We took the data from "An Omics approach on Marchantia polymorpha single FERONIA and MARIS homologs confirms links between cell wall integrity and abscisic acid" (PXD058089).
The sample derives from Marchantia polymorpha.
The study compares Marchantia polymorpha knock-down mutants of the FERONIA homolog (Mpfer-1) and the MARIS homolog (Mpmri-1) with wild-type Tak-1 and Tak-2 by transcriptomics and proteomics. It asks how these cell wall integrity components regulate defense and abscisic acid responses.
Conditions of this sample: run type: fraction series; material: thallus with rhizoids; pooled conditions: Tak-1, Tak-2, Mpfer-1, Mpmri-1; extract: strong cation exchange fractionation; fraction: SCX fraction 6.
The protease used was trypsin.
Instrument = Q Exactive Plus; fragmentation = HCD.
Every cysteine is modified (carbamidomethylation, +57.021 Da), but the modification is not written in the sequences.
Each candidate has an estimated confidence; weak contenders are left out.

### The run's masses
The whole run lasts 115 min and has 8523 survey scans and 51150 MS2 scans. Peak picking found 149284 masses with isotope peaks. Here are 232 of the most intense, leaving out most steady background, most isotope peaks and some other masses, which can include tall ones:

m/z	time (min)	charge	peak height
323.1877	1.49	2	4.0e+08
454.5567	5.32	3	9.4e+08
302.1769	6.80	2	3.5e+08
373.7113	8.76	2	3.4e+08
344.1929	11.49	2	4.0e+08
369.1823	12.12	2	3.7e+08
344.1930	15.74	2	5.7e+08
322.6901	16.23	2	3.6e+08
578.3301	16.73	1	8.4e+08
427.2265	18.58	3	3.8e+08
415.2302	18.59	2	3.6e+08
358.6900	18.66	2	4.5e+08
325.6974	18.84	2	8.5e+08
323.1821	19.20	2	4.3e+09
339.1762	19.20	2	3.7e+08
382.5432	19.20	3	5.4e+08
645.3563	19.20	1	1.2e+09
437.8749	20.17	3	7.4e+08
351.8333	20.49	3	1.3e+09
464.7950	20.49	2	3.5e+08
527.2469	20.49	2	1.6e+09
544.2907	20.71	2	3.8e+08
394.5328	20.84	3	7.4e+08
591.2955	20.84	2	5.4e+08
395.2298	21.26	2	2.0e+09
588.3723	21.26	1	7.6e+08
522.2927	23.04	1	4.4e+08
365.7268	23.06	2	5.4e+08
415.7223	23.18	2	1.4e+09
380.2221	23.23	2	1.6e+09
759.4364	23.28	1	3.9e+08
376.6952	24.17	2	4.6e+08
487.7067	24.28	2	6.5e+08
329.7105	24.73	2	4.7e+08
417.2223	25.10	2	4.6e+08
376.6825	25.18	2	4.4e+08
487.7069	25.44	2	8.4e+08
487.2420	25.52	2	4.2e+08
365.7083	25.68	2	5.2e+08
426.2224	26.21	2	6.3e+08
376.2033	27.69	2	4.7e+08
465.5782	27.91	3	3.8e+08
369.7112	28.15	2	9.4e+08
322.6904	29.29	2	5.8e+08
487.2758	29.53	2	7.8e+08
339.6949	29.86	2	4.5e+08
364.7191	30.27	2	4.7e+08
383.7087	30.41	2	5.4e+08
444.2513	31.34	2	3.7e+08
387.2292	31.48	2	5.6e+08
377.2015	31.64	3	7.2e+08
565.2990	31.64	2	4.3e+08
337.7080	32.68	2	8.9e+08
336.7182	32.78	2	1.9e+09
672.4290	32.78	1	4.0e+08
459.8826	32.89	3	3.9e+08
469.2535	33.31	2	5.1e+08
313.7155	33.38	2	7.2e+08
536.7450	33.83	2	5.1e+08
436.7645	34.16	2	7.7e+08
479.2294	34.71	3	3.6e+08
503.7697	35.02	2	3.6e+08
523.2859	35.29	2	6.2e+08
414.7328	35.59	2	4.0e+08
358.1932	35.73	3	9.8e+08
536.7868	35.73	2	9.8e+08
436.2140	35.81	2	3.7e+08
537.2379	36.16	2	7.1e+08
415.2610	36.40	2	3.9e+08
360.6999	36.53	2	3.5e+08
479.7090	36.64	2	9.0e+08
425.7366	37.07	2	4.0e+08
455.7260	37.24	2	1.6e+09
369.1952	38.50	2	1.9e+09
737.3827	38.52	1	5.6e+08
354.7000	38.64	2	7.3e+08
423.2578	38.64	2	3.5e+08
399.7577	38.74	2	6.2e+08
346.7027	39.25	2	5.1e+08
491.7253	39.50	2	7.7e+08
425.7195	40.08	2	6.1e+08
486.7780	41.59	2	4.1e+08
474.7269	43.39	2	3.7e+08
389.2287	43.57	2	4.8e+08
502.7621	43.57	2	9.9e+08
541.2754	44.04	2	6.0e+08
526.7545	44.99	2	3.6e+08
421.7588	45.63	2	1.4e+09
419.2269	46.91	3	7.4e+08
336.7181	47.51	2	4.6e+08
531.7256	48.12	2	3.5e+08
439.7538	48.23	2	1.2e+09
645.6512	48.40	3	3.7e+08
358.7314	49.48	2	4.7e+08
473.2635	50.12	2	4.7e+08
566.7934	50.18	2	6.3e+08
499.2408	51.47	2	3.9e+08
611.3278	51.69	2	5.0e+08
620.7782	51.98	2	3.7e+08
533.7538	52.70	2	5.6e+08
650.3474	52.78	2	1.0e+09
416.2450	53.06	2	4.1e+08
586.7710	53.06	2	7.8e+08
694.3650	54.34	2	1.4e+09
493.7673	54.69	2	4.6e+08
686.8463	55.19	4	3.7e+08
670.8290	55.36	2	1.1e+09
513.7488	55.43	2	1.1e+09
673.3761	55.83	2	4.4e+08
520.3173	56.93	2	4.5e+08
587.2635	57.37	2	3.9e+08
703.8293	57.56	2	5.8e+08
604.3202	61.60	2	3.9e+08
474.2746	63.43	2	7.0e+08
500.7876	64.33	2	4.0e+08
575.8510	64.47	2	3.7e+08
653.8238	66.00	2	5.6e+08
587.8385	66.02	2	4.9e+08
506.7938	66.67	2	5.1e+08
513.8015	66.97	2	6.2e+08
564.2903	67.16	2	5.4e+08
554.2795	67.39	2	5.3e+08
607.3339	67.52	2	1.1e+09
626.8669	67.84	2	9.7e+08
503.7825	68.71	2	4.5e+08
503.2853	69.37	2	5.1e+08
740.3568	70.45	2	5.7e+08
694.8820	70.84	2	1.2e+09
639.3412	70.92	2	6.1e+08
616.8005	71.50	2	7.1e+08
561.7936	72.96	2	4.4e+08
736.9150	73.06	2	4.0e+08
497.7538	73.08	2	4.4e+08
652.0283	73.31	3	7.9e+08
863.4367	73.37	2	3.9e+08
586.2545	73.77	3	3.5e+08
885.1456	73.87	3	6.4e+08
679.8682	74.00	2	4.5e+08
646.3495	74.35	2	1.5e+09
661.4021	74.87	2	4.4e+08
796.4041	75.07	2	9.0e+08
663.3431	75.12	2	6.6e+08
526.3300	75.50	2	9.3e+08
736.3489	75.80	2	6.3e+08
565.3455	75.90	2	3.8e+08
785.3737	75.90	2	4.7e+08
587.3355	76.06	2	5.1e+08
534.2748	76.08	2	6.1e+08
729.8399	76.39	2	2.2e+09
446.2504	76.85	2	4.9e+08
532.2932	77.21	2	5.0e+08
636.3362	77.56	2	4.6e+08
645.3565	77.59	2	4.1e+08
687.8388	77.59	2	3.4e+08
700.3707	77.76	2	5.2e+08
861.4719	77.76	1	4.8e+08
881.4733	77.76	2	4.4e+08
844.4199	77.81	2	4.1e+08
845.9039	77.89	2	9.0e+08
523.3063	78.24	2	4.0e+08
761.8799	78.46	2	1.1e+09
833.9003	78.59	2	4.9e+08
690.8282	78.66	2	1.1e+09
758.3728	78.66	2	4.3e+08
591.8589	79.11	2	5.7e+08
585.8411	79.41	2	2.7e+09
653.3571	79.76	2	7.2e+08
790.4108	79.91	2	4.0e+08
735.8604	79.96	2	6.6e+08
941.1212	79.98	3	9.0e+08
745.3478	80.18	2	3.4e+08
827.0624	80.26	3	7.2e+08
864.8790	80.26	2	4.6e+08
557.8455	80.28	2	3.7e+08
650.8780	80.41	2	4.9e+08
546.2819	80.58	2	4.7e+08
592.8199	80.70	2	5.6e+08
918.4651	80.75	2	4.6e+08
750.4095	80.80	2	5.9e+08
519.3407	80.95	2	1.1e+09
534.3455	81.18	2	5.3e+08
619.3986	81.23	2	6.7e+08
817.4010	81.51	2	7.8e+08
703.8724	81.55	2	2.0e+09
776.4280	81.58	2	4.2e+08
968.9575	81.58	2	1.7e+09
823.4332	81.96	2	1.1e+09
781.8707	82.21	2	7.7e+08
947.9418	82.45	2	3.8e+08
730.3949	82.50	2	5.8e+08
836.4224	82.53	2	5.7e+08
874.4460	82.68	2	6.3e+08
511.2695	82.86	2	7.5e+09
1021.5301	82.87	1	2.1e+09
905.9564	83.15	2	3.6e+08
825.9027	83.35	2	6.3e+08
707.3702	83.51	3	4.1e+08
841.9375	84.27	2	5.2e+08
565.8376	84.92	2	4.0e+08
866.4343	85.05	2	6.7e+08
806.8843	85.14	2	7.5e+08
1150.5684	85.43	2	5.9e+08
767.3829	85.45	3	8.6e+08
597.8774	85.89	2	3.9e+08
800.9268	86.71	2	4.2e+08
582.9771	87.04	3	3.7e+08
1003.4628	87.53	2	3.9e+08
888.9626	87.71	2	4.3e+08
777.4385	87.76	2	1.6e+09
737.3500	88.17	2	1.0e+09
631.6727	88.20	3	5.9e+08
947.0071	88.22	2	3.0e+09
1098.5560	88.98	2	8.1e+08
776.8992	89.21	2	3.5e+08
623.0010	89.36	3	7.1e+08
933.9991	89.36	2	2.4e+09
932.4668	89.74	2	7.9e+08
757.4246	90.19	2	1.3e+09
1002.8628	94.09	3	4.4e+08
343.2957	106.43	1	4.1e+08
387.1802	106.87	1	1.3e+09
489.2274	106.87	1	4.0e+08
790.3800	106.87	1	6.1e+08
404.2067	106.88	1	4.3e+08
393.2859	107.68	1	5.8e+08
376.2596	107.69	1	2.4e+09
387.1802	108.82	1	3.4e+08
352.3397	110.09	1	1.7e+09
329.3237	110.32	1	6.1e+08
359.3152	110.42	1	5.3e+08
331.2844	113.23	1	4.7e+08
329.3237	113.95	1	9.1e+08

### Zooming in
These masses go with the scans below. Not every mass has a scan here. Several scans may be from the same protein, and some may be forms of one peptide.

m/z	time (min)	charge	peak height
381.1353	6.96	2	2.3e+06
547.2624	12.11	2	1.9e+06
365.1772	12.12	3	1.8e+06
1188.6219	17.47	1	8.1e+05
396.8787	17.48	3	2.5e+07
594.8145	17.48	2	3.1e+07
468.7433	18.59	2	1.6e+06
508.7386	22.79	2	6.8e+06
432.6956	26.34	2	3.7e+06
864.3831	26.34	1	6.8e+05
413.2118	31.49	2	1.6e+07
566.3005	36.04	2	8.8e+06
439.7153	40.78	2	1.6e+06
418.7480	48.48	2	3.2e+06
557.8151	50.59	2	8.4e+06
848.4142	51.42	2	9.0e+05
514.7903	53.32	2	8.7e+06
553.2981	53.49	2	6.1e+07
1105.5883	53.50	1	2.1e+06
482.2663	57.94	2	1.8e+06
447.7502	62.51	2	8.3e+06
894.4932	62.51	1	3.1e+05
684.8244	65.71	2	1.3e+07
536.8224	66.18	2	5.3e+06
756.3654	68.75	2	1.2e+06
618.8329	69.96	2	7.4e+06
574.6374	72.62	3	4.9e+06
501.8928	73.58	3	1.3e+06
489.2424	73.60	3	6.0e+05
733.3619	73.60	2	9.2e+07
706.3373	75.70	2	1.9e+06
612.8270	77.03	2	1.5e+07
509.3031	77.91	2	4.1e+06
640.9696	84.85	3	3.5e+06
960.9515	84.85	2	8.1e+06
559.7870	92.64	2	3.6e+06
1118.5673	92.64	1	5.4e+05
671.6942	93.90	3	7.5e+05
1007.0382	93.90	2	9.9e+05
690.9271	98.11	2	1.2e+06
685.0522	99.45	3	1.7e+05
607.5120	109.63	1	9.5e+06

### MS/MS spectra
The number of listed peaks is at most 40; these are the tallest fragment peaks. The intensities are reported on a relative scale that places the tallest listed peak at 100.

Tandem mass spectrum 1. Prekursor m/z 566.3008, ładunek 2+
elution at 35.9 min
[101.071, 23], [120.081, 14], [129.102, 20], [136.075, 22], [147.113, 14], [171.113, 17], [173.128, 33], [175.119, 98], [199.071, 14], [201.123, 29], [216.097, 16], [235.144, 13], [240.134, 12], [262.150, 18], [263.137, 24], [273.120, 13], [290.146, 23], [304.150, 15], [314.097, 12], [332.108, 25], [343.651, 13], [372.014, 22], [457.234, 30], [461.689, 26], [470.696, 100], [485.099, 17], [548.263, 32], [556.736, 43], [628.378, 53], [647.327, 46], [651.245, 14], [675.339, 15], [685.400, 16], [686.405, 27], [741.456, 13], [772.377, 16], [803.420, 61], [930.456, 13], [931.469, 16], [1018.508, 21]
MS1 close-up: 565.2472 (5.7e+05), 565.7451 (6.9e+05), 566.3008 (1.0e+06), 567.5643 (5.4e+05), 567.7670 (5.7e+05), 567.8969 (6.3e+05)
Top hit: ISQGVVCNVR [99%]
Assignments:
  175.12 y1
  548.26 y4
  647.33 y5
  803.42 y7
  931.47 y8
  1018.51 y9
  201.12 b2
  173.13 a2
  273.12 internal SQG
  101.07 Q immonium

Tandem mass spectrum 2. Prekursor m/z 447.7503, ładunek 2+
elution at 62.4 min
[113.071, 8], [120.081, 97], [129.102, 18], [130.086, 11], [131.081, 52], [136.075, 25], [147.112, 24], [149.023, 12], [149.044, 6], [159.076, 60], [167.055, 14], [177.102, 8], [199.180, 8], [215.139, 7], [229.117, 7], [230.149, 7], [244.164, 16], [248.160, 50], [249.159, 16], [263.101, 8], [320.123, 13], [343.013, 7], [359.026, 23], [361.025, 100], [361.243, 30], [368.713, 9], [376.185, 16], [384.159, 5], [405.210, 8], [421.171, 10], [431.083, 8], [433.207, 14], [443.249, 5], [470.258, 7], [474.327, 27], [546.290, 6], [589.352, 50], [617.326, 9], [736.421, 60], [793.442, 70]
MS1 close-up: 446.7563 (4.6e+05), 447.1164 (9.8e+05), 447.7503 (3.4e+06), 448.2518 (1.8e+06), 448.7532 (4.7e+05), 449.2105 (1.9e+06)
Top hit: TGFDIITK [99%]
Assignments:
  147.11 y1
  248.16 y2
  361.24 y3
  474.33 y4
  589.35 y5
  736.42 y6
  368.71 y6++
  793.44 y7
  159.08 b2
  421.17 b4
  129.10 y1-H2O
  130.09 y1-NH3
  230.15 y2-H2O
  131.08 a2
  215.14 internal IT
  229.12 internal DI
  263.10 internal FD
  320.12 internal GFD
  376.19 internal FDI
  433.21 internal GFDI
  443.25 internal DIIT
  120.08 F immonium

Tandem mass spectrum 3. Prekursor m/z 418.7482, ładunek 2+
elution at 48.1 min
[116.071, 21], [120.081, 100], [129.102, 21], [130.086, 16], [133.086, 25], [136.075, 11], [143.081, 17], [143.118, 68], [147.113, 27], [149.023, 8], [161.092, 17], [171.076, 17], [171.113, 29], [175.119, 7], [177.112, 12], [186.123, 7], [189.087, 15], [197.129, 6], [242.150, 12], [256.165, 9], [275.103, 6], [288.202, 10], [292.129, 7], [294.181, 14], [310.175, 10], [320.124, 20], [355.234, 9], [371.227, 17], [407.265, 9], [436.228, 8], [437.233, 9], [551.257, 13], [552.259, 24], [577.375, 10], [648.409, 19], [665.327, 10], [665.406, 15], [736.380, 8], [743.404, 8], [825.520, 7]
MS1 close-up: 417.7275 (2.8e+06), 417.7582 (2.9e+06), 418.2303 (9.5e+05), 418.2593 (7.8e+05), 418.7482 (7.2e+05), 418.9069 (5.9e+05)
Top hit: STAAVLFK [85%]; anything else [15%]
Assignments:
  147.11 y1
  294.18 y2
  407.27 y3
  577.38 y5
  648.41 y6
  189.09 b2
  129.10 y1-H2O
  130.09 y1-NH3
  171.08 b2-H2O
  161.09 a2
  242.15 internal AAV
  355.23 internal AAVL
  120.08 F immonium

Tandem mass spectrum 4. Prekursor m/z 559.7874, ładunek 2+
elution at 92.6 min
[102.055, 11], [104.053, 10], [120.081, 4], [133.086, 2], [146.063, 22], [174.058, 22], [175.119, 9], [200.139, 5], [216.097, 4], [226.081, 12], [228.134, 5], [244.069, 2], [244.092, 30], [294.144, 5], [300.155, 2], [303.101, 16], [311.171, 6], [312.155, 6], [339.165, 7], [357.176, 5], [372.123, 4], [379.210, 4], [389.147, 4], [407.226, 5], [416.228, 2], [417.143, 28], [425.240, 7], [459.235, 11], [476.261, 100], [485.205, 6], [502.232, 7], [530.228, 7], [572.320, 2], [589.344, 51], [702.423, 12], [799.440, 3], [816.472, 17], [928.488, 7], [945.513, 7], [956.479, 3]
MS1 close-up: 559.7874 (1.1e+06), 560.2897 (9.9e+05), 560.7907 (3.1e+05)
Top hit: (ac)-MENIIPGFR [99%]
Assignments:
  175.12 y1
  379.21 y3
  476.26 y4
  589.34 y5
  702.42 y6
  816.47 y7
  945.51 y8
  174.06 b1
  303.10 b2
  417.14 b3
  530.23 b4
  459.24 y4-NH3
  572.32 y5-NH3
  799.44 y7-NH3
  928.49 y8-NH3
  146.06 a1
  389.15 a3
  502.23 a4
  200.14 internal NI-CO
  216.10 internal EN-CO
  226.08 internal EN-H2O
  228.13 internal NI
  244.09 internal EN
  339.17 internal ENI-H2O
  357.18 internal ENI
  102.06 E immonium
  104.05 M immonium
  120.08 F immonium

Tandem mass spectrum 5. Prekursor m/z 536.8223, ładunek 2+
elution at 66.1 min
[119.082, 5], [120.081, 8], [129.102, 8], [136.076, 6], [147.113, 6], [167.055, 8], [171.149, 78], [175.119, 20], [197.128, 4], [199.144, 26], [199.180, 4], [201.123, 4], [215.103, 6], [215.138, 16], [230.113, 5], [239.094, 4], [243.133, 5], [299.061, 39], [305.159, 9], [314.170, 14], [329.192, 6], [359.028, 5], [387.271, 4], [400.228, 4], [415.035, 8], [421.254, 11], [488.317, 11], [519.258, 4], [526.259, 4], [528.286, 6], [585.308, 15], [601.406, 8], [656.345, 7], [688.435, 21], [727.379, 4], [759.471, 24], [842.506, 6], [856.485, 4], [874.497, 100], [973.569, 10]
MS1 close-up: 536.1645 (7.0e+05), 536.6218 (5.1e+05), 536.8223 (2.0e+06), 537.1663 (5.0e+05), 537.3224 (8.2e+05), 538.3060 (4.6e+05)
Top hit: VVDASLTLVR [99%]
Assignments:
  175.12 y1
  387.27 y3
  488.32 y4
  601.41 y5
  688.44 y6
  759.47 y7
  874.50 y8
  973.57 y9
  199.14 b2
  314.17 b3
  856.49 y8-H2O
  171.15 a2
  197.13 internal LT-H2O
  201.12 internal SL
  215.10 internal VD
  215.14 internal LT

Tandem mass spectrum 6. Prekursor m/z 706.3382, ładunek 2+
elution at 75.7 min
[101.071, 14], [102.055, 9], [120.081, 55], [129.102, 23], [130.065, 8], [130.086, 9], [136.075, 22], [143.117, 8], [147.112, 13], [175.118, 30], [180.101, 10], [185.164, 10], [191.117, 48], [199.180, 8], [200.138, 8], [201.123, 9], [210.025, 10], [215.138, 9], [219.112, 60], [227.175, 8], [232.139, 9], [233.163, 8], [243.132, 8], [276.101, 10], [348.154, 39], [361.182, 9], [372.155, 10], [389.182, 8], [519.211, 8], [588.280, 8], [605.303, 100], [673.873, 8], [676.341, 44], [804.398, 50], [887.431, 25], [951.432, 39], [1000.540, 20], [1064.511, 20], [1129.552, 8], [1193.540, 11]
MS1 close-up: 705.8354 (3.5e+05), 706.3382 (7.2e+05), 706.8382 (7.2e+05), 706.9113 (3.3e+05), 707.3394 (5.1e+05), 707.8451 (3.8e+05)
Top hit: AFELM(ox)QAPFGER [99%]
Assignments:
  175.12 y1
  361.18 y3
  605.30 y5
  676.34 y6
  804.40 y7
  951.43 y8
  1064.51 y9
  219.11 b2
  348.15 b3
  588.28 y5-NH3
  887.43 y8-CH4SO
  191.12 a2
  215.14 internal EL-CO
  243.13 internal EL
  276.10 internal M(ox)Q
  389.18 internal LM(ox)Q
  101.07 Q immonium
  102.06 E immonium
  120.08 F immonium

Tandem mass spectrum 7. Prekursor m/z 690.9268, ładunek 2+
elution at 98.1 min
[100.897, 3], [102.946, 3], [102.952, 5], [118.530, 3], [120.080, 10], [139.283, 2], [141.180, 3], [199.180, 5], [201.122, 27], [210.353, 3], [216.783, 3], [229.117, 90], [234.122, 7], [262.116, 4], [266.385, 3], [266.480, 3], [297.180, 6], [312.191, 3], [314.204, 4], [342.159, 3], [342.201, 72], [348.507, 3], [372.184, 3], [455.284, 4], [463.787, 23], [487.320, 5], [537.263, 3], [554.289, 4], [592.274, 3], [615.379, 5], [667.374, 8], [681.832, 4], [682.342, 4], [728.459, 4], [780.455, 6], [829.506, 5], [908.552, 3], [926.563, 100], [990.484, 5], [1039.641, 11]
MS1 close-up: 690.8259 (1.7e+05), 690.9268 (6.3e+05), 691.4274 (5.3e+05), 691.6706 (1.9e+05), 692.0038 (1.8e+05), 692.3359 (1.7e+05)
Top hit: DLLLPTIQNLLK [99%]
Assignments:
  487.32 y4
  615.38 y5
  728.46 y6
  829.51 y7
  926.56 y8
  463.79 y8++
  1039.64 y9
  229.12 b2
  342.20 b3
  455.28 b4
  908.55 y8-H2O
  201.12 a2
  314.20 a3
  312.19 internal LPT
  554.29 internal PTIQN
  667.37 internal PTIQNL

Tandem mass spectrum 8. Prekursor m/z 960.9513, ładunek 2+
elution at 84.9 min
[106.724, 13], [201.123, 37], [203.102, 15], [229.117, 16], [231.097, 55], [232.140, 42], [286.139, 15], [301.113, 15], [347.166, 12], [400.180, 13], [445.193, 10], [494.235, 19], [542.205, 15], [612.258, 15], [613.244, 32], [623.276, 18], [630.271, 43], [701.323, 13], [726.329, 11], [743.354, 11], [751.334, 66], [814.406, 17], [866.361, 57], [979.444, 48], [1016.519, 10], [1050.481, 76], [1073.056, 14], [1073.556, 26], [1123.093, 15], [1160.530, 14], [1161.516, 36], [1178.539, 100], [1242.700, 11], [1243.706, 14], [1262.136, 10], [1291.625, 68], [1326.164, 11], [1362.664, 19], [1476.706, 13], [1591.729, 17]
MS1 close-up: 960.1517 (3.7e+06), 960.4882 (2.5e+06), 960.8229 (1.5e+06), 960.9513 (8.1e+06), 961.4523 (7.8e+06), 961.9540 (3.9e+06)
Top hit: TEVDNAIQALDGAEFDGR [99%]
Assignments:
  232.14 y2
  347.17 y3
  494.24 y4
  623.28 y5
  751.33 y7
  866.36 y8
  979.44 y9
  1050.48 y10
  1178.54 y11
  1291.63 y12
  1362.66 y13
  1476.71 y14
  1591.73 y15
  231.10 b2
  445.19 b4
  630.27 b6
  743.35 b7
  1160.53 y11-H2O
  1161.52 y11-NH3
  542.21 b5-NH3
  612.26 b6-H2O
  613.24 b6-NH3
  726.33 b7-NH3
  203.10 a2
  201.12 internal EV-CO
  229.12 internal EV
  286.14 internal LDG
  301.11 internal DNA
  400.18 internal VDNA

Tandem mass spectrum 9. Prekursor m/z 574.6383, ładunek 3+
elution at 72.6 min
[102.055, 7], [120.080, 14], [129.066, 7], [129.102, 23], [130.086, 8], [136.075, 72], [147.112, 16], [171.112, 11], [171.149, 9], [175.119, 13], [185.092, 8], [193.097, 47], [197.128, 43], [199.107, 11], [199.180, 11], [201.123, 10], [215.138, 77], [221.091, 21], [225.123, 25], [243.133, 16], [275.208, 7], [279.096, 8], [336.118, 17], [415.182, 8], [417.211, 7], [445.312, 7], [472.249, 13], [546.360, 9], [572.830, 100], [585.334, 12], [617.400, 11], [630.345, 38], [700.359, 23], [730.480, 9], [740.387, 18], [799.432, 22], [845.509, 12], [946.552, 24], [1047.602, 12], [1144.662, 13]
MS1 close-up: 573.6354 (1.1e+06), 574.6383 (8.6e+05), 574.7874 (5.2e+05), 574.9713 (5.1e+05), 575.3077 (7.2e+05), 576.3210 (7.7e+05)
Top hit: ELGYDPTTDLATGLKK [99%]
Assignments:
  147.11 y1
  275.21 y2
  445.31 y4
  546.36 y5
  617.40 y6
  730.48 y7
  845.51 y8
  946.55 y9
  1047.60 y10
  1144.66 y11
  572.83 y11++
  630.35 y12++
  740.39 y14++
  243.13 b2
  129.10 y1-H2O
  130.09 y1-NH3
  225.12 b2-H2O
  102.06 a1
  215.14 a2
  171.11 internal LG
  193.10 internal GY-CO
  199.11 internal PT
  221.09 internal GY
  279.10 internal YD
  336.12 internal GYD
  415.18 internal DPTT
  136.08 Y immonium

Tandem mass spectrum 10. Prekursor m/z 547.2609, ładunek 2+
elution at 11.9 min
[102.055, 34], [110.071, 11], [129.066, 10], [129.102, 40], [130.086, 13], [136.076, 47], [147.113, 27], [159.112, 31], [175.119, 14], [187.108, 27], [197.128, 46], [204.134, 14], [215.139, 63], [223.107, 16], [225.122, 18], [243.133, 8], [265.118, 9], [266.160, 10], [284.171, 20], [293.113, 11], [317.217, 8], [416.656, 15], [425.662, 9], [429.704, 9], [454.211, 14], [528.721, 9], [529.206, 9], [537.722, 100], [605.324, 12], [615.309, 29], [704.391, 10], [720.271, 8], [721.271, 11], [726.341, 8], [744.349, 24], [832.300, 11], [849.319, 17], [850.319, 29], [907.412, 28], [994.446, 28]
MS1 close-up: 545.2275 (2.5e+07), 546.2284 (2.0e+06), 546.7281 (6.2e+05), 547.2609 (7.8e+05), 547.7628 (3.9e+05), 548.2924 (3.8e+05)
Top hit: VSYETTEHK [99%]
Assignments:
  147.11 y1
  284.17 y2
  615.31 y5
  744.35 y6
  907.41 y7
  454.21 y7++
  994.45 y8
  187.11 b2
  129.10 y1-H2O
  130.09 y1-NH3
  266.16 y2-H2O
  726.34 y6-H2O
  159.11 a2
  102.06 E immonium
  110.07 H immonium
  136.08 Y immonium

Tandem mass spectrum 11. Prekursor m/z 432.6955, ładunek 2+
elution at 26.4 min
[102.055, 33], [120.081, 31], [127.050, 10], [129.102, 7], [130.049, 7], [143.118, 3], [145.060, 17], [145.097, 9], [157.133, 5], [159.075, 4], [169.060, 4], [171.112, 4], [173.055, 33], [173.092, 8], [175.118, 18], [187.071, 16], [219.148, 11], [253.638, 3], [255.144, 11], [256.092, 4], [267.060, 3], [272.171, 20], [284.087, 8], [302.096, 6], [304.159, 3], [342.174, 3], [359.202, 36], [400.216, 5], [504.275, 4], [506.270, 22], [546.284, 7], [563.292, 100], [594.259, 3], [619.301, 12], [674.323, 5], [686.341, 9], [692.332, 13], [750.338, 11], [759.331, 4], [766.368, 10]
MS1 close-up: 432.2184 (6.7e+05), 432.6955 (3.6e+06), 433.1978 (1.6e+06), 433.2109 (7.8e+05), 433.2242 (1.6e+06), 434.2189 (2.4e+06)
Top hit: DGEGFSPR [99%]
Assignments:
  175.12 y1
  272.17 y2
  359.20 y3
  506.27 y4
  253.64 y4++
  563.29 y5
  692.33 y6
  173.06 b2
  302.10 b3
  255.14 y2-NH3
  342.17 y3-NH3
  674.32 y6-H2O
  284.09 b3-H2O
  145.06 a2
  159.08 internal GE-CO
  169.06 internal GE-H2O
  187.07 internal GE
  102.06 E immonium
  120.08 F immonium

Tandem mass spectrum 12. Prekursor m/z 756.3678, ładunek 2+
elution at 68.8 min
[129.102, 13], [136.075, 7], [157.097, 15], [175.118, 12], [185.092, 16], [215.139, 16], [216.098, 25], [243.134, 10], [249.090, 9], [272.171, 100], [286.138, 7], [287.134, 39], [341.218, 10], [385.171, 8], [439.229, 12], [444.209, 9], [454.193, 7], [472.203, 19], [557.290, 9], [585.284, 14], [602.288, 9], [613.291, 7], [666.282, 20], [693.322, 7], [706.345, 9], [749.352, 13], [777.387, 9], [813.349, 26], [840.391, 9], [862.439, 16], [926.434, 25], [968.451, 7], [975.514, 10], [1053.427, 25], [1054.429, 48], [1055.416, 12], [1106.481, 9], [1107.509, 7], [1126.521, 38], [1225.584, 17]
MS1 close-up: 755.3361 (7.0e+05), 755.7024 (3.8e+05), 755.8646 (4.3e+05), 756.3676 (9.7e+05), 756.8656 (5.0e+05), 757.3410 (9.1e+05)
Top hit: TNAVGTQFFDQAGR [95%]
Assignments:
  175.12 y1
  693.32 y6
  840.39 y7
  968.45 y8
  1126.52 y10
  1225.58 y11
  613.29 y11++
  216.10 b2
  287.13 b3
Probably mixed in: SPTGEIIFGGETM(ox)R, charge 2, m/z 755.86; its peaks: b2 185.09, b3 286.14, b5 472.20, b6 585.28, y6 666.28, y7 813.35, y8 926.43

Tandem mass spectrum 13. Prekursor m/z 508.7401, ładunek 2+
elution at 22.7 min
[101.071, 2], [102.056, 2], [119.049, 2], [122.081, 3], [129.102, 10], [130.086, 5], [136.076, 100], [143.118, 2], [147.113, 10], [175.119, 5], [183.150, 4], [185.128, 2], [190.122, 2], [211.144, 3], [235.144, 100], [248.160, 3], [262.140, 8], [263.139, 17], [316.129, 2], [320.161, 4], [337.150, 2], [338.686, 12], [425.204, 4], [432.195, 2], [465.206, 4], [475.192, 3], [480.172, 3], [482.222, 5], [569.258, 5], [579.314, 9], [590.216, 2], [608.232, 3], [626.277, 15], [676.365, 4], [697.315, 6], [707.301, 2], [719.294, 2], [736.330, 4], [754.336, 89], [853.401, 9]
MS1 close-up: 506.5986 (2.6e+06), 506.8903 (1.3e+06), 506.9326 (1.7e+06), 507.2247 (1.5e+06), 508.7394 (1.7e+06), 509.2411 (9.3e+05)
Top hit: YVGAGSGYDK [99%]
Assignments:
  147.11 y1
  262.14 y2
  425.20 y3
  482.22 y4
  569.26 y5
  626.28 y6
  697.32 y7
  754.34 y8
  853.40 y9
  263.14 b2
  320.16 b3
  129.10 y1-H2O
  130.09 y1-NH3
  736.33 y8-H2O
  235.14 a2
  136.08 Y immonium

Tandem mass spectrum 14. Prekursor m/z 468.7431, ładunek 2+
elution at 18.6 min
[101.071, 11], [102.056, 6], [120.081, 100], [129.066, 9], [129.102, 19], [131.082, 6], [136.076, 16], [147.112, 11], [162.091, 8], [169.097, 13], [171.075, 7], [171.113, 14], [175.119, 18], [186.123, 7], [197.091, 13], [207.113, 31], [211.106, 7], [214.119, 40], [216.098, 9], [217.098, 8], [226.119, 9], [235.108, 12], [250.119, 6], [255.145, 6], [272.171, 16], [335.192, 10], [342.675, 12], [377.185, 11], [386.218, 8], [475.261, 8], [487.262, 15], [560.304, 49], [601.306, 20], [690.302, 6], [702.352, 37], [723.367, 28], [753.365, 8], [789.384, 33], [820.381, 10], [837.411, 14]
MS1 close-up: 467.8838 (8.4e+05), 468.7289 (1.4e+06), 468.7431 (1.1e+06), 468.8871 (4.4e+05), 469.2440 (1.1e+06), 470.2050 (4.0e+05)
Top hit: VNYPQTSK [99%]
Assignments:
  147.11 y1
  335.19 y3
  560.30 y5
  723.37 y6
  837.41 y7
  214.12 b2
  377.19 b3
  129.10 y1-H2O
  820.38 y7-NH3
  197.09 b2-NH3
  186.12 a2
  101.07 Q immonium
  136.08 Y immonium
Probably mixed in: FSTNTNPR, charge 2, m/z 468.73; its peaks: y1 175.12, b2 235.11, y2 272.17, y4 487.26, y5 601.31, y6 702.35, y7 789.38

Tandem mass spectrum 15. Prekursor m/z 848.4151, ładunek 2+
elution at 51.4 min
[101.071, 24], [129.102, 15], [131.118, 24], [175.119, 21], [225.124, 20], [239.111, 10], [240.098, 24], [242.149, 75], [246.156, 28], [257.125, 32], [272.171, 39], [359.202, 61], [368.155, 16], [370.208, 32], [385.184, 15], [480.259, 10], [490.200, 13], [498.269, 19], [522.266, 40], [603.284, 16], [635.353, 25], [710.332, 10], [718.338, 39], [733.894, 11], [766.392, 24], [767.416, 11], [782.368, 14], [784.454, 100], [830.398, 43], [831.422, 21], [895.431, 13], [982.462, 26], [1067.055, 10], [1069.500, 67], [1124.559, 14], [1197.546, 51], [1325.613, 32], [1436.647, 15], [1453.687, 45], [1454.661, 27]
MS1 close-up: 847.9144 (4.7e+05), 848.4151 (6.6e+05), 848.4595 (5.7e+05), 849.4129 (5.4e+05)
Top hit: LQQQQSSEMIYSPR selected as M+1 [99%]
Assignments:
  175.12 y1
  272.17 y2
  359.20 y3
  522.27 y4
  635.35 y5
  766.39 y6
  895.43 y7
  982.46 y8
  1069.50 y9
  1197.55 y10
  1325.61 y11
  1453.69 y12
  242.15 b2
  370.21 b3
  498.27 b4
  1436.65 y12-NH3
  718.34 y12-H2O++
  225.12 b2-NH3
  480.26 b4-H2O
  782.37 b7-H2O
  257.13 internal QQ
  385.18 internal QQQ
  101.07 Q immonium

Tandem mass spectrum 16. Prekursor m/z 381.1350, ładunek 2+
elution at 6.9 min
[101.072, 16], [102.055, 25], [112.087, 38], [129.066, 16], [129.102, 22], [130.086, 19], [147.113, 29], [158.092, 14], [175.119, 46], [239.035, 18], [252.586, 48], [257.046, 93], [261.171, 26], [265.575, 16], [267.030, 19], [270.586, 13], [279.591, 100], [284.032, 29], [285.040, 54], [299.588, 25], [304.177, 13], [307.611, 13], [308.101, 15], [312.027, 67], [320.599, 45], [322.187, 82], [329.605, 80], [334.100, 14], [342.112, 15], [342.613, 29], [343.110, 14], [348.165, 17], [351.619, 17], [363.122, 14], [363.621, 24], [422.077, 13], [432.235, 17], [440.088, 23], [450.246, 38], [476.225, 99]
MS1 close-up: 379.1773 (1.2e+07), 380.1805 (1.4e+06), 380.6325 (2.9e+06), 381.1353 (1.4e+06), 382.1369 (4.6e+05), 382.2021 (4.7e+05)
Top hit: no peptide assigned

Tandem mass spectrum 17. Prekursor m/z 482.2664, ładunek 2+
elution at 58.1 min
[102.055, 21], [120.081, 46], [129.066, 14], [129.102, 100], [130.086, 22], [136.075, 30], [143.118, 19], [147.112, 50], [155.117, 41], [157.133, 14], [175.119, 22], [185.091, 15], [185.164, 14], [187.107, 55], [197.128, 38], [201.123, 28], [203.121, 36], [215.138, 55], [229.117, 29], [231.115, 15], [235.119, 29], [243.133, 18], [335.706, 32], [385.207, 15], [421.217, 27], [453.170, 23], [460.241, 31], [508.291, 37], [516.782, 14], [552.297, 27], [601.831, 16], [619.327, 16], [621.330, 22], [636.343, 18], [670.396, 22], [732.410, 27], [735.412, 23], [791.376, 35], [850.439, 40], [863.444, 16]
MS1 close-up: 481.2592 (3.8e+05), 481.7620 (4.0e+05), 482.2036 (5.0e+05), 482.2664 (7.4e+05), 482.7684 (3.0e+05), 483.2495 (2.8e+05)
Top hit: IDVQYLGR [99%]
Assignments:
  175.12 y1
  508.29 y4
  636.34 y5
  735.41 y6
  850.44 y7
  229.12 b2
  201.12 a2
  136.08 Y immonium

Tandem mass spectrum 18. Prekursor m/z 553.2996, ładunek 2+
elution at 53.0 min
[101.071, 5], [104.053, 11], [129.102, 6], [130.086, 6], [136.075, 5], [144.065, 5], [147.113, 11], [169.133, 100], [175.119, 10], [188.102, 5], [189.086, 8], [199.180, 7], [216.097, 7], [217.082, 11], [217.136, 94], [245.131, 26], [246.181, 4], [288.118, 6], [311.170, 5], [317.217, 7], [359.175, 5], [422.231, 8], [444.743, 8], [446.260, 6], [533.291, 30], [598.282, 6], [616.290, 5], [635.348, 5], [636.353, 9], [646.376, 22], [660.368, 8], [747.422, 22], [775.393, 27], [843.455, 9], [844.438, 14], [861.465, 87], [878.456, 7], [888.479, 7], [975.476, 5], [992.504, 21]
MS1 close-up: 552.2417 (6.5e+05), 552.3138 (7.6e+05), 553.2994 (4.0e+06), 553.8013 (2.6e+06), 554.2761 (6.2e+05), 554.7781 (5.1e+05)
Top hit: LMNTISEAVK [99%]
Assignments:
  147.11 y1
  246.18 y2
  317.22 y3
  446.26 y4
  533.29 y5
  646.38 y6
  747.42 y7
  861.47 y8
  992.50 y9
  245.13 b2
  359.18 b3
  129.10 y1-H2O
  130.09 y1-NH3
  843.46 y8-H2O
  844.44 y8-NH3
  422.23 y8-H2O++
  975.48 y9-NH3
  217.14 a2
  188.10 internal NT-CO
  189.09 internal SE-CO
  216.10 internal NT
  217.08 internal SE
  288.12 internal SEA
  104.05 M immonium

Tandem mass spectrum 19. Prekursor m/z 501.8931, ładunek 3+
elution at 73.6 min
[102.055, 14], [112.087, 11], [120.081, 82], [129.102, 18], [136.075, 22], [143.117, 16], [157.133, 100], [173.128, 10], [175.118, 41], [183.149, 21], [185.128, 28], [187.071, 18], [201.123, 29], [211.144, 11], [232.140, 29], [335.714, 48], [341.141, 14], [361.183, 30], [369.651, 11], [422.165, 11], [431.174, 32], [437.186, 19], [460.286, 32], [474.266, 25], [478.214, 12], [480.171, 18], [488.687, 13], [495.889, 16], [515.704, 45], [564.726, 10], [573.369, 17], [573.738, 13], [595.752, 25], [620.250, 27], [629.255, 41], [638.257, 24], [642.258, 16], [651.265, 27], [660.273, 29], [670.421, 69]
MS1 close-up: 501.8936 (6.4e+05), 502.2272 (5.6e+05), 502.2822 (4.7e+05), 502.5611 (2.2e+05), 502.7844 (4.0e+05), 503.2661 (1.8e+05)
Top hit: AIETLDGYELEGR with a calcium ion in place of two protons (+37.947 Da) (unlocalised) [90%]
Assignments:
  175.12 y1
  232.14 y2
  361.18 y3
  474.27 y4
  488.69 y8++
  595.75 y10++
  660.27 y11++
  478.21 y12+++
  185.13 b2
  480.17 y8-NH3++
  651.27 y11-H2O++
  157.13 a2
  495.89 p-H2O+++
  102.06 E immonium
  112.09 R-NH3 immonium
  136.08 Y immonium

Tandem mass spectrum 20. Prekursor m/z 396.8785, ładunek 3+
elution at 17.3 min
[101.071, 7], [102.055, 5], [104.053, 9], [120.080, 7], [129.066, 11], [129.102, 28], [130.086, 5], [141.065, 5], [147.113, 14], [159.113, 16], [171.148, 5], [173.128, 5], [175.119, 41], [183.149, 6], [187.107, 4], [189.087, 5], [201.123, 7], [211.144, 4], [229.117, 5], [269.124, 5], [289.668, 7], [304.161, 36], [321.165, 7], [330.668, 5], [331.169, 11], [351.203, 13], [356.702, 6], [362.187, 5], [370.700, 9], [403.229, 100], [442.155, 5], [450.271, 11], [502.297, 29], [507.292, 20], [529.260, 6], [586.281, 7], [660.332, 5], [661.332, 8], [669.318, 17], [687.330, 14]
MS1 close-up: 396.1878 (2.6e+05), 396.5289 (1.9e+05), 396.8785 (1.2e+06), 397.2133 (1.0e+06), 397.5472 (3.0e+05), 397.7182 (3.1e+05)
Top hit: KVEGDGTVVER [99%]
Assignments:
  175.12 y1
  304.16 y2
  403.23 y3
  502.30 y4
  529.26 b5
  586.28 b6
  687.33 b7
  211.14 b2-NH3
  669.32 b7-H2O
  173.13 internal TV-CO
  201.12 internal TV
  229.12 internal VE
  102.06 E immonium

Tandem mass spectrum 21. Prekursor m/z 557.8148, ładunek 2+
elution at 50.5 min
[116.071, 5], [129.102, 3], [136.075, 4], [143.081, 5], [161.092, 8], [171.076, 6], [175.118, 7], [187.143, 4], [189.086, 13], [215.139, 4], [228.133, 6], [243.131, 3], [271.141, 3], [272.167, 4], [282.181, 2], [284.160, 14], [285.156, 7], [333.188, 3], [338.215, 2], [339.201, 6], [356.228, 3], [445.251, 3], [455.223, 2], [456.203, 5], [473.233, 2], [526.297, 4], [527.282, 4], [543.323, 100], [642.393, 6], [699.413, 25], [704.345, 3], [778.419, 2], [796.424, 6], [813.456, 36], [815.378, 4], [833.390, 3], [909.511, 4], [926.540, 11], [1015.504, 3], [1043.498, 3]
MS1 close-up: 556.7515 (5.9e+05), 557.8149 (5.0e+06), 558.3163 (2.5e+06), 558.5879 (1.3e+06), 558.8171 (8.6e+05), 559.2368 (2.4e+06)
Top hit: STLNGVPIASR [99%]
Assignments:
  175.12 y1
  333.19 y3
  543.32 y5
  272.17 y5++
  642.39 y6
  699.41 y7
  813.46 y8
  926.54 y9
  189.09 b2
  473.23 b5
  526.30 y5-NH3
  796.42 y8-NH3
  909.51 y9-NH3
  171.08 b2-H2O
  284.16 b3-H2O
  455.22 b5-H2O
  456.20 b5-NH3
  161.09 a2
  187.14 internal TL-CO
  215.14 internal TL
  228.13 internal LN
  271.14 internal NGV
  282.18 internal PIA
  285.16 internal LNG

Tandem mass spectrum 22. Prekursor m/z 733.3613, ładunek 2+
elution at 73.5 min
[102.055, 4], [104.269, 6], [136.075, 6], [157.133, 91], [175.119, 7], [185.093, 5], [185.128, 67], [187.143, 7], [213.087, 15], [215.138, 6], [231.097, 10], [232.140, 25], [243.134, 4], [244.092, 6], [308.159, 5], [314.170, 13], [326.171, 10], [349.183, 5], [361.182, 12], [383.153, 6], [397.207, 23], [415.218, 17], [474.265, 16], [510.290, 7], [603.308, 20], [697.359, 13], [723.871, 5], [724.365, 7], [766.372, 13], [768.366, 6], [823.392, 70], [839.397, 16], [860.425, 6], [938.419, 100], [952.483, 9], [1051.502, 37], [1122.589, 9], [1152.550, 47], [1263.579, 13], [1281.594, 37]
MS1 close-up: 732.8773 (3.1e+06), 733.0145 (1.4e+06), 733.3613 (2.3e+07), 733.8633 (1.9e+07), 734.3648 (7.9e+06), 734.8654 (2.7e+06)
Compared with scan 19, the neutral mass is about 37.95 Da lighter. Recurring here: that scan's b2, y1, y2, y3 and y4.
Top hit: AIETLDGYELEGR [99%]
Assignments:
  175.12 y1
  232.14 y2
  361.18 y3
  474.27 y4
  603.31 y5
  766.37 y6
  823.39 y7
  938.42 y8
  1051.50 y9
  1152.55 y10
  1281.59 y11
  185.13 b2
  314.17 b3
  415.22 b4
  1263.58 y11-H2O
  397.21 b4-H2O
  510.29 b5-H2O
  157.13 a2
  187.14 internal TL-CO
  213.09 internal ET-H2O
  215.14 internal TL
  231.10 internal ET
  243.13 internal IE
  102.06 E immonium
  136.08 Y immonium

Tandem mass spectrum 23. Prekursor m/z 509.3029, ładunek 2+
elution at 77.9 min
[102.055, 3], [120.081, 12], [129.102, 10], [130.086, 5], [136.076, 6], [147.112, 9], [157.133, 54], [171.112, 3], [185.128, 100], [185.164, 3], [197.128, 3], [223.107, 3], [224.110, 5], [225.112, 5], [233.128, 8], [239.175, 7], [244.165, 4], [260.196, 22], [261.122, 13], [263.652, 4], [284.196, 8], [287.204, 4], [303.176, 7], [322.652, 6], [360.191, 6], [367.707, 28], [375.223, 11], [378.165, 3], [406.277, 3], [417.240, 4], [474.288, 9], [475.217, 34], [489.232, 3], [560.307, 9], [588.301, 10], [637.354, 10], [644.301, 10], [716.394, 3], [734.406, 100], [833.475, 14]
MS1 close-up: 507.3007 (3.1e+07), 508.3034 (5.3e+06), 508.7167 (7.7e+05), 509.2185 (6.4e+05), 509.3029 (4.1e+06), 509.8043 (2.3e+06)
Top hit: ALVPYVDLK [99%]
Assignments:
  147.11 y1
  260.20 y2
  375.22 y3
  474.29 y4
  637.35 y5
  734.41 y6
  367.71 y6++
  833.48 y7
  417.24 y7++
  185.13 b2
  284.20 b3
  129.10 y1-H2O
  130.09 y1-NH3
  716.39 y6-H2O
  157.13 a2
  197.13 internal VP
  233.13 internal PY-CO
  261.12 internal PY
  360.19 internal VPY
  378.17 internal YVD
  475.22 internal PYVD
  588.30 internal PYVDL
  136.08 Y immonium

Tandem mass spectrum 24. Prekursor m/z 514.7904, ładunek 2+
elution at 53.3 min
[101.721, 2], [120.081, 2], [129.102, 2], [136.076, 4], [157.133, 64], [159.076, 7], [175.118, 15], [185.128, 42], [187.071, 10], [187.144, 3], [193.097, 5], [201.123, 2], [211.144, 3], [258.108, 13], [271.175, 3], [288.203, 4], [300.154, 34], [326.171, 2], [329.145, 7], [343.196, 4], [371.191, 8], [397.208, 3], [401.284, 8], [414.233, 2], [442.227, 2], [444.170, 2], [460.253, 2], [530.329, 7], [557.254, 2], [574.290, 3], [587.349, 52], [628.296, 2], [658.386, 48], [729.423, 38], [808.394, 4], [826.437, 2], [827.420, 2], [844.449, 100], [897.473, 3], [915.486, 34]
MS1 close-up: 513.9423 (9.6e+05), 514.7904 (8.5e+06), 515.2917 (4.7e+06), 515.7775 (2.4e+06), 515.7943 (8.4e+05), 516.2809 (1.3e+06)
Top hit: LADAAGEIIR [99%]
Assignments:
  175.12 y1
  288.20 y2
  401.28 y3
  530.33 y4
  587.35 y5
  658.39 y6
  729.42 y7
  844.45 y8
  915.49 y9
  185.13 b2
  300.15 b3
  371.19 b4
  442.23 b5
  628.30 b7
  271.18 y2-NH3
  826.44 y8-H2O
  827.42 y8-NH3
  897.47 y9-H2O
  157.13 a2
  343.20 a4
  414.23 a5
  159.08 internal AD-CO
  187.07 internal AD
  258.11 internal ADA
  329.15 internal ADAA

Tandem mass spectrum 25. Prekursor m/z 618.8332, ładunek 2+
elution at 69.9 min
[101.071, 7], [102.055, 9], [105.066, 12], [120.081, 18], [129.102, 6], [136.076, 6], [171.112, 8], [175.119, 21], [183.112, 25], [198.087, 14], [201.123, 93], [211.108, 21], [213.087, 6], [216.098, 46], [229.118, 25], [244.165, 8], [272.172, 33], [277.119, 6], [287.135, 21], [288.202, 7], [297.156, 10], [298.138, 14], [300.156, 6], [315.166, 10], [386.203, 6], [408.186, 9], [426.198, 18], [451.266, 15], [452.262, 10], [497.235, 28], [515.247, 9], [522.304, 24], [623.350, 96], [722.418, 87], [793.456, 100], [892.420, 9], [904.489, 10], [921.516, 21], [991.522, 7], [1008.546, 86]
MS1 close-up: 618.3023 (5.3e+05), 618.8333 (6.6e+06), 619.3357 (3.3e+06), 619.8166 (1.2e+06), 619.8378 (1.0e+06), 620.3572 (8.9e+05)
Top hit: EVSQAVTAYLR [99%]
Assignments:
  175.12 y1
  288.20 y2
  451.27 y3
  522.30 y4
  623.35 y5
  722.42 y6
  793.46 y7
  921.52 y8
  1008.55 y9
  229.12 b2
  515.25 b5
  904.49 y8-NH3
  991.52 y9-NH3
  211.11 b2-H2O
  298.14 b3-H2O
  426.20 b4-H2O
  497.24 b5-H2O
  102.06 a1
  201.12 a2
  171.11 internal AV
  198.09 internal SQ-H2O
  216.10 internal SQ
  287.14 internal SQA
  297.16 internal VSQ-H2O
  315.17 internal VSQ
  386.20 internal VSQA
  101.07 Q immonium
  136.08 Y immonium

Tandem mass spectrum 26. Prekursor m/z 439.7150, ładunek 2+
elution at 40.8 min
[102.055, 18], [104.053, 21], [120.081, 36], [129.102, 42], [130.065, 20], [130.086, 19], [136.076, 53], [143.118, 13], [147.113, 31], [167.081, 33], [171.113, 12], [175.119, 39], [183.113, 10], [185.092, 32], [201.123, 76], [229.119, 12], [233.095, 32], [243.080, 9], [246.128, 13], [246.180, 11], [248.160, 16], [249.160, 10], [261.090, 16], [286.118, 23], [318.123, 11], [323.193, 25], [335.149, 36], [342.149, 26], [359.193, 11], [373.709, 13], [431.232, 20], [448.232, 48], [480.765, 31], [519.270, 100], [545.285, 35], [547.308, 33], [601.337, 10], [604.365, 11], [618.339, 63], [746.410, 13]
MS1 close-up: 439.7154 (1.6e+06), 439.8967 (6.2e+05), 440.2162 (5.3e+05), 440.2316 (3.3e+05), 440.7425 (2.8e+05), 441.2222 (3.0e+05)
Top hit: EMVALCR [99%]
Assignments:
  175.12 y1
  335.15 y2
  448.23 y3
  519.27 y4
  618.34 y5
  261.09 b2
  318.12 y2-NH3
  243.08 b2-H2O
  342.15 b3-H2O
  102.06 a1
  233.10 a2
  104.05 M immonium

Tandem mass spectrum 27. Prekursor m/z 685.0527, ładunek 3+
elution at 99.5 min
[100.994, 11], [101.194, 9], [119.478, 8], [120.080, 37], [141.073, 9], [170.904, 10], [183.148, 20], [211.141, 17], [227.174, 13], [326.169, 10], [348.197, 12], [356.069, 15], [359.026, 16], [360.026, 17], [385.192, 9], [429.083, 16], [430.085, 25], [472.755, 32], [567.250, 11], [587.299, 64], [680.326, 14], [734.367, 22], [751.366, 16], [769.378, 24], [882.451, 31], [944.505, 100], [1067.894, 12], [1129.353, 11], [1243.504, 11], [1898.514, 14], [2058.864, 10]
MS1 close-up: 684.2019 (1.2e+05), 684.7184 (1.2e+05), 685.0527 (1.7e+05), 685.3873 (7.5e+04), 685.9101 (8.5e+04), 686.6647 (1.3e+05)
Top hit: EAAAQNLALLLPLFPDLDK selected as M+1 [90%]
Assignments:
  587.30 y5
  734.37 y6
  944.51 y8
  472.76 y8++
  769.38 b8
  567.25 b6-H2O
  680.33 b7-H2O
  751.37 b8-H2O
  183.15 internal LP-CO
  211.14 internal LP
  227.17 internal LL
  326.17 internal PDL
  120.08 F immonium

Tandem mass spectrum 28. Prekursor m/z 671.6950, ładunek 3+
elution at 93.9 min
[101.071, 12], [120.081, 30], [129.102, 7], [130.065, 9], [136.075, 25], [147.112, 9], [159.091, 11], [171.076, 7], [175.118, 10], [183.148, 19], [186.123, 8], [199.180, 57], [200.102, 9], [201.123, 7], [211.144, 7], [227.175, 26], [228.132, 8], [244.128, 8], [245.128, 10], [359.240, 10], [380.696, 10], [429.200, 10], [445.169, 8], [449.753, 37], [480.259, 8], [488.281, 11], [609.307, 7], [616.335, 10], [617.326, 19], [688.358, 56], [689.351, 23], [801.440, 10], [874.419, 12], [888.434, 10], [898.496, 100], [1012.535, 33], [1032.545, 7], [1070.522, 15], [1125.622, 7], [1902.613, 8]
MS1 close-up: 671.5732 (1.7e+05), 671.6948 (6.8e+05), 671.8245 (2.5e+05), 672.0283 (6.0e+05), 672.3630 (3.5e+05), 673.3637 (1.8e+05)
Top hit: IIEDAFAQLNPLAEEALR [99%]
Assignments:
  175.12 y1
  359.24 y3
  488.28 y4
  617.33 y5
  688.36 y6
  801.44 y7
  898.50 y8
  449.75 y8++
  1012.54 y9
  1125.62 y10
  227.18 b2
  689.35 b6
  888.43 b8
  199.18 a2
  183.15 internal PL-CO
  200.10 internal AQ
  211.14 internal PL
  228.13 internal LN
  429.20 internal IEDA
  101.07 Q immonium
  120.08 F immonium

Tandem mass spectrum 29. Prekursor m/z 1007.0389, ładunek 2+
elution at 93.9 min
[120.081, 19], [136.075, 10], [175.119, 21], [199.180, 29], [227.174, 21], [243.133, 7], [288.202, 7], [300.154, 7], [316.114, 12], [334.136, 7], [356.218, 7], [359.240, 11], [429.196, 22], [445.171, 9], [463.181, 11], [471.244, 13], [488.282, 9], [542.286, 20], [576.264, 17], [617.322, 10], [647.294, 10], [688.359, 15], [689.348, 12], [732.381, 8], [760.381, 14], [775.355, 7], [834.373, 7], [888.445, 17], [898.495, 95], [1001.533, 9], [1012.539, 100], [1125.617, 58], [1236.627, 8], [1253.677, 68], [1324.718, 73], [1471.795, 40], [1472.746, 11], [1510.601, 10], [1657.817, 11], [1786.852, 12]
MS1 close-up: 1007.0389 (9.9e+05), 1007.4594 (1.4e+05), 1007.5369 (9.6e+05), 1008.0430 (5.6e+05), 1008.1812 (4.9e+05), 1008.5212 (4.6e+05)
The same neutral mass as scan 28, at another charge and at about the same time. Recurring here: scan 28's y1, y3, y4, y5, y6, y8, y9 and y10.
Top hit: IIEDAFAQLNPLAEEALR [99%]
Assignments:
  175.12 y1
  288.20 y2
  359.24 y3
  488.28 y4
  617.32 y5
  688.36 y6
  898.50 y8
  1012.54 y9
  1125.62 y10
  1253.68 y11
  1324.72 y12
  1471.80 y13
  227.17 b2
  356.22 b3
  471.24 b4
  542.29 b5
  689.35 b6
  760.38 b7
  888.45 b8
  1001.53 b9
  199.18 a2
  243.13 internal IE
  316.11 internal EDA
  334.14 internal DAF
  429.20 internal IEDA
  463.18 internal EDAF
  120.08 F immonium

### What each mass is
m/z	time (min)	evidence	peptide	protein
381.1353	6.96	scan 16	no label	-
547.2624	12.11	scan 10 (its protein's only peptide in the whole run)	VSYETTEHK	U1 small nuclear ribonucleoprotein 70 kDa (A0A176WLQ9) (rests on one peptide)
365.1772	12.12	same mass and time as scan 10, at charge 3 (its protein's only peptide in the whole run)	VSYETTEHK	U1 small nuclear ribonucleoprotein 70 kDa (A0A176WLQ9) (rests on one peptide)
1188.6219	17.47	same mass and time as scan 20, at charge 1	KVEGDGTVVER	Uncharacterized protein (A0A176VIS7)
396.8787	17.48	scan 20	KVEGDGTVVER	Uncharacterized protein (A0A176VIS7)
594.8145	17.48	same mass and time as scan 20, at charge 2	KVEGDGTVVER	Uncharacterized protein (A0A176VIS7)
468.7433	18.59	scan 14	VNYPQTSK	RRM domain-containing protein (A0A176WTC8)
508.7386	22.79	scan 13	YVGAGSGYDK	Uncharacterized protein (A0A176VIS7)
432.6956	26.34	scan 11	DGEGFSPR	RRM domain-containing protein (A0A176WTC8)
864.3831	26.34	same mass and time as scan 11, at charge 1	DGEGFSPR	RRM domain-containing protein (A0A176WTC8)
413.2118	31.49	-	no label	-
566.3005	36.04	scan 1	ISQGVVCNVR	Uncharacterized protein (A0A176WJ18)
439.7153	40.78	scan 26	EMVALCR	Aminotransferase class V domain-containing protein (A0A176VR70)
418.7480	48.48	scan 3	STAAVLFK	Cyclic nucleotide-binding domain-containing protein (A0AAF6AK29)
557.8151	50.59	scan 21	STLNGVPIASR	histidinol-phosphatase (A0A176W2K3)
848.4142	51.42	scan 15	LQQQQSSEMIYSPR selected as M+1	Aminotransferase class V domain-containing protein (A0A176VR70)
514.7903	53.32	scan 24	LADAAGEIIR	histidinol-phosphatase (A0A176W2K3)
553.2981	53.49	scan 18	LMNTISEAVK	Arginase (A0A176WF91)
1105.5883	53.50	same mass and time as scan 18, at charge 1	LMNTISEAVK	Arginase (A0A176WF91)
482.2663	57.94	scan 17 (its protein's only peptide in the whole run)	IDVQYLGR	NAD-dependent epimerase/dehydratase domain-containing protein (A0A176W2T1) (rests on one peptide)
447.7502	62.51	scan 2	TGFDIITK	histidinol-phosphatase (A0A176W2K3)
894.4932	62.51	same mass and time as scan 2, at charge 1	TGFDIITK	histidinol-phosphatase (A0A176W2K3)
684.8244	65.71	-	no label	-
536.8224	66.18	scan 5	VVDASLTLVR	Arginase (A0A176WF91)
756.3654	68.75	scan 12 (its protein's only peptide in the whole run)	TNAVGTQFFDQAGR	Uncharacterized protein (A0A176VHV6) (rests on one peptide)
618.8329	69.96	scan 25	EVSQAVTAYLR	Aminotransferase class V domain-containing protein (A0A176VR70)
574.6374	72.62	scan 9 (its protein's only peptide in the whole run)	ELGYDPTTDLATGLKK	UDP-glucuronate 4-epimerase (A0A176WPS9) (rests on one peptide)
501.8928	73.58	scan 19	AIETLDGYELEGR with a calcium ion in place of two protons (+37.947 Da) (unlocalised)	RRM domain-containing protein (A0A176WTC8)
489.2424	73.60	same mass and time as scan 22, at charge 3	AIETLDGYELEGR	RRM domain-containing protein (A0A176WTC8)
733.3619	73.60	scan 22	AIETLDGYELEGR	RRM domain-containing protein (A0A176WTC8)
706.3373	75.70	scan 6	AFELM(ox)QAPFGER	Uncharacterized protein (A0A176WJ18)
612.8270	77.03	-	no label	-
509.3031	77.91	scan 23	ALVPYVDLK	Cyclic nucleotide-binding domain-containing protein (A0AAF6AK29)
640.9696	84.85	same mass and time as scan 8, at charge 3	TEVDNAIQALDGAEFDGR	RRM domain-containing protein (A0A176WTC8)
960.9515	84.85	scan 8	TEVDNAIQALDGAEFDGR	RRM domain-containing protein (A0A176WTC8)
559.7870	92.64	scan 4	(ac)-MENIIPGFR	Uncharacterized protein (A0A176VIS7)
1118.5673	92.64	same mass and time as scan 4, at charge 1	(ac)-MENIIPGFR	Uncharacterized protein (A0A176VIS7)
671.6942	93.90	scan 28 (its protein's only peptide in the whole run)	IIEDAFAQLNPLAEEALR	HECT-type E3 ubiquitin transferase (A0A176VT18) (rests on one peptide)
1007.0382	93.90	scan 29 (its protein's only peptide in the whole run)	IIEDAFAQLNPLAEEALR	HECT-type E3 ubiquitin transferase (A0A176VT18) (rests on one peptide)
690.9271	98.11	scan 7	DLLLPTIQNLLK	Cyclic nucleotide-binding domain-containing protein (A0AAF6AK29)
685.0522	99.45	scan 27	EAAAQNLALLLPLFPDLDK selected as M+1	Cyclic nucleotide-binding domain-containing protein (A0AAF6AK29)
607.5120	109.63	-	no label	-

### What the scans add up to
- Scans 1 and 6: 2 peptides of Uncharacterized protein (AXG93_3017s1120, A0A176WJ18). These scans cover residues 29-38 and 120-131 of its 131 residues.
- Scans 2, 21 and 24: 3 peptides of histidinol-phosphatase (AXG93_59s1040, A0A176W2K3). These scans cover residues 140-149, 154-161 and 261-271 of its 399 residues.
- Scans 3, 7, 23 and 27: 4 peptides of Cyclic nucleotide-binding domain-containing protein (Mp_1g00840, A0AAF6AK29). These scans cover residues 528-546, 857-873 and 1002-1013 of its 1106 residues.
- Scans 4, 13 and 20: 3 peptides of Uncharacterized protein (AXG93_203s1140, A0A176VIS7). These scans cover residues 1-9, 150-159 and 224-234 of its 315 residues.
- Scans 5 and 18: 2 peptides of Arginase (AXG93_1502s1120, A0A176WF91). These scans cover residues 41-50 and 167-176 of its 345 residues.
- Scans 8, 11, 14, 19 and 22: 4 peptides of RRM domain-containing protein (AXG93_4225s1560, A0A176WTC8). These scans cover residues 166-178, 182-189, 204-211 and 272-289 of its 332 residues.
- Scans 15, 25 and 26: 3 peptides of Aminotransferase class V domain-containing protein (AXG93_1660s1180, A0A176VR70). These scans cover residues 33-46, 254-260 and 439-449 of its 525 residues.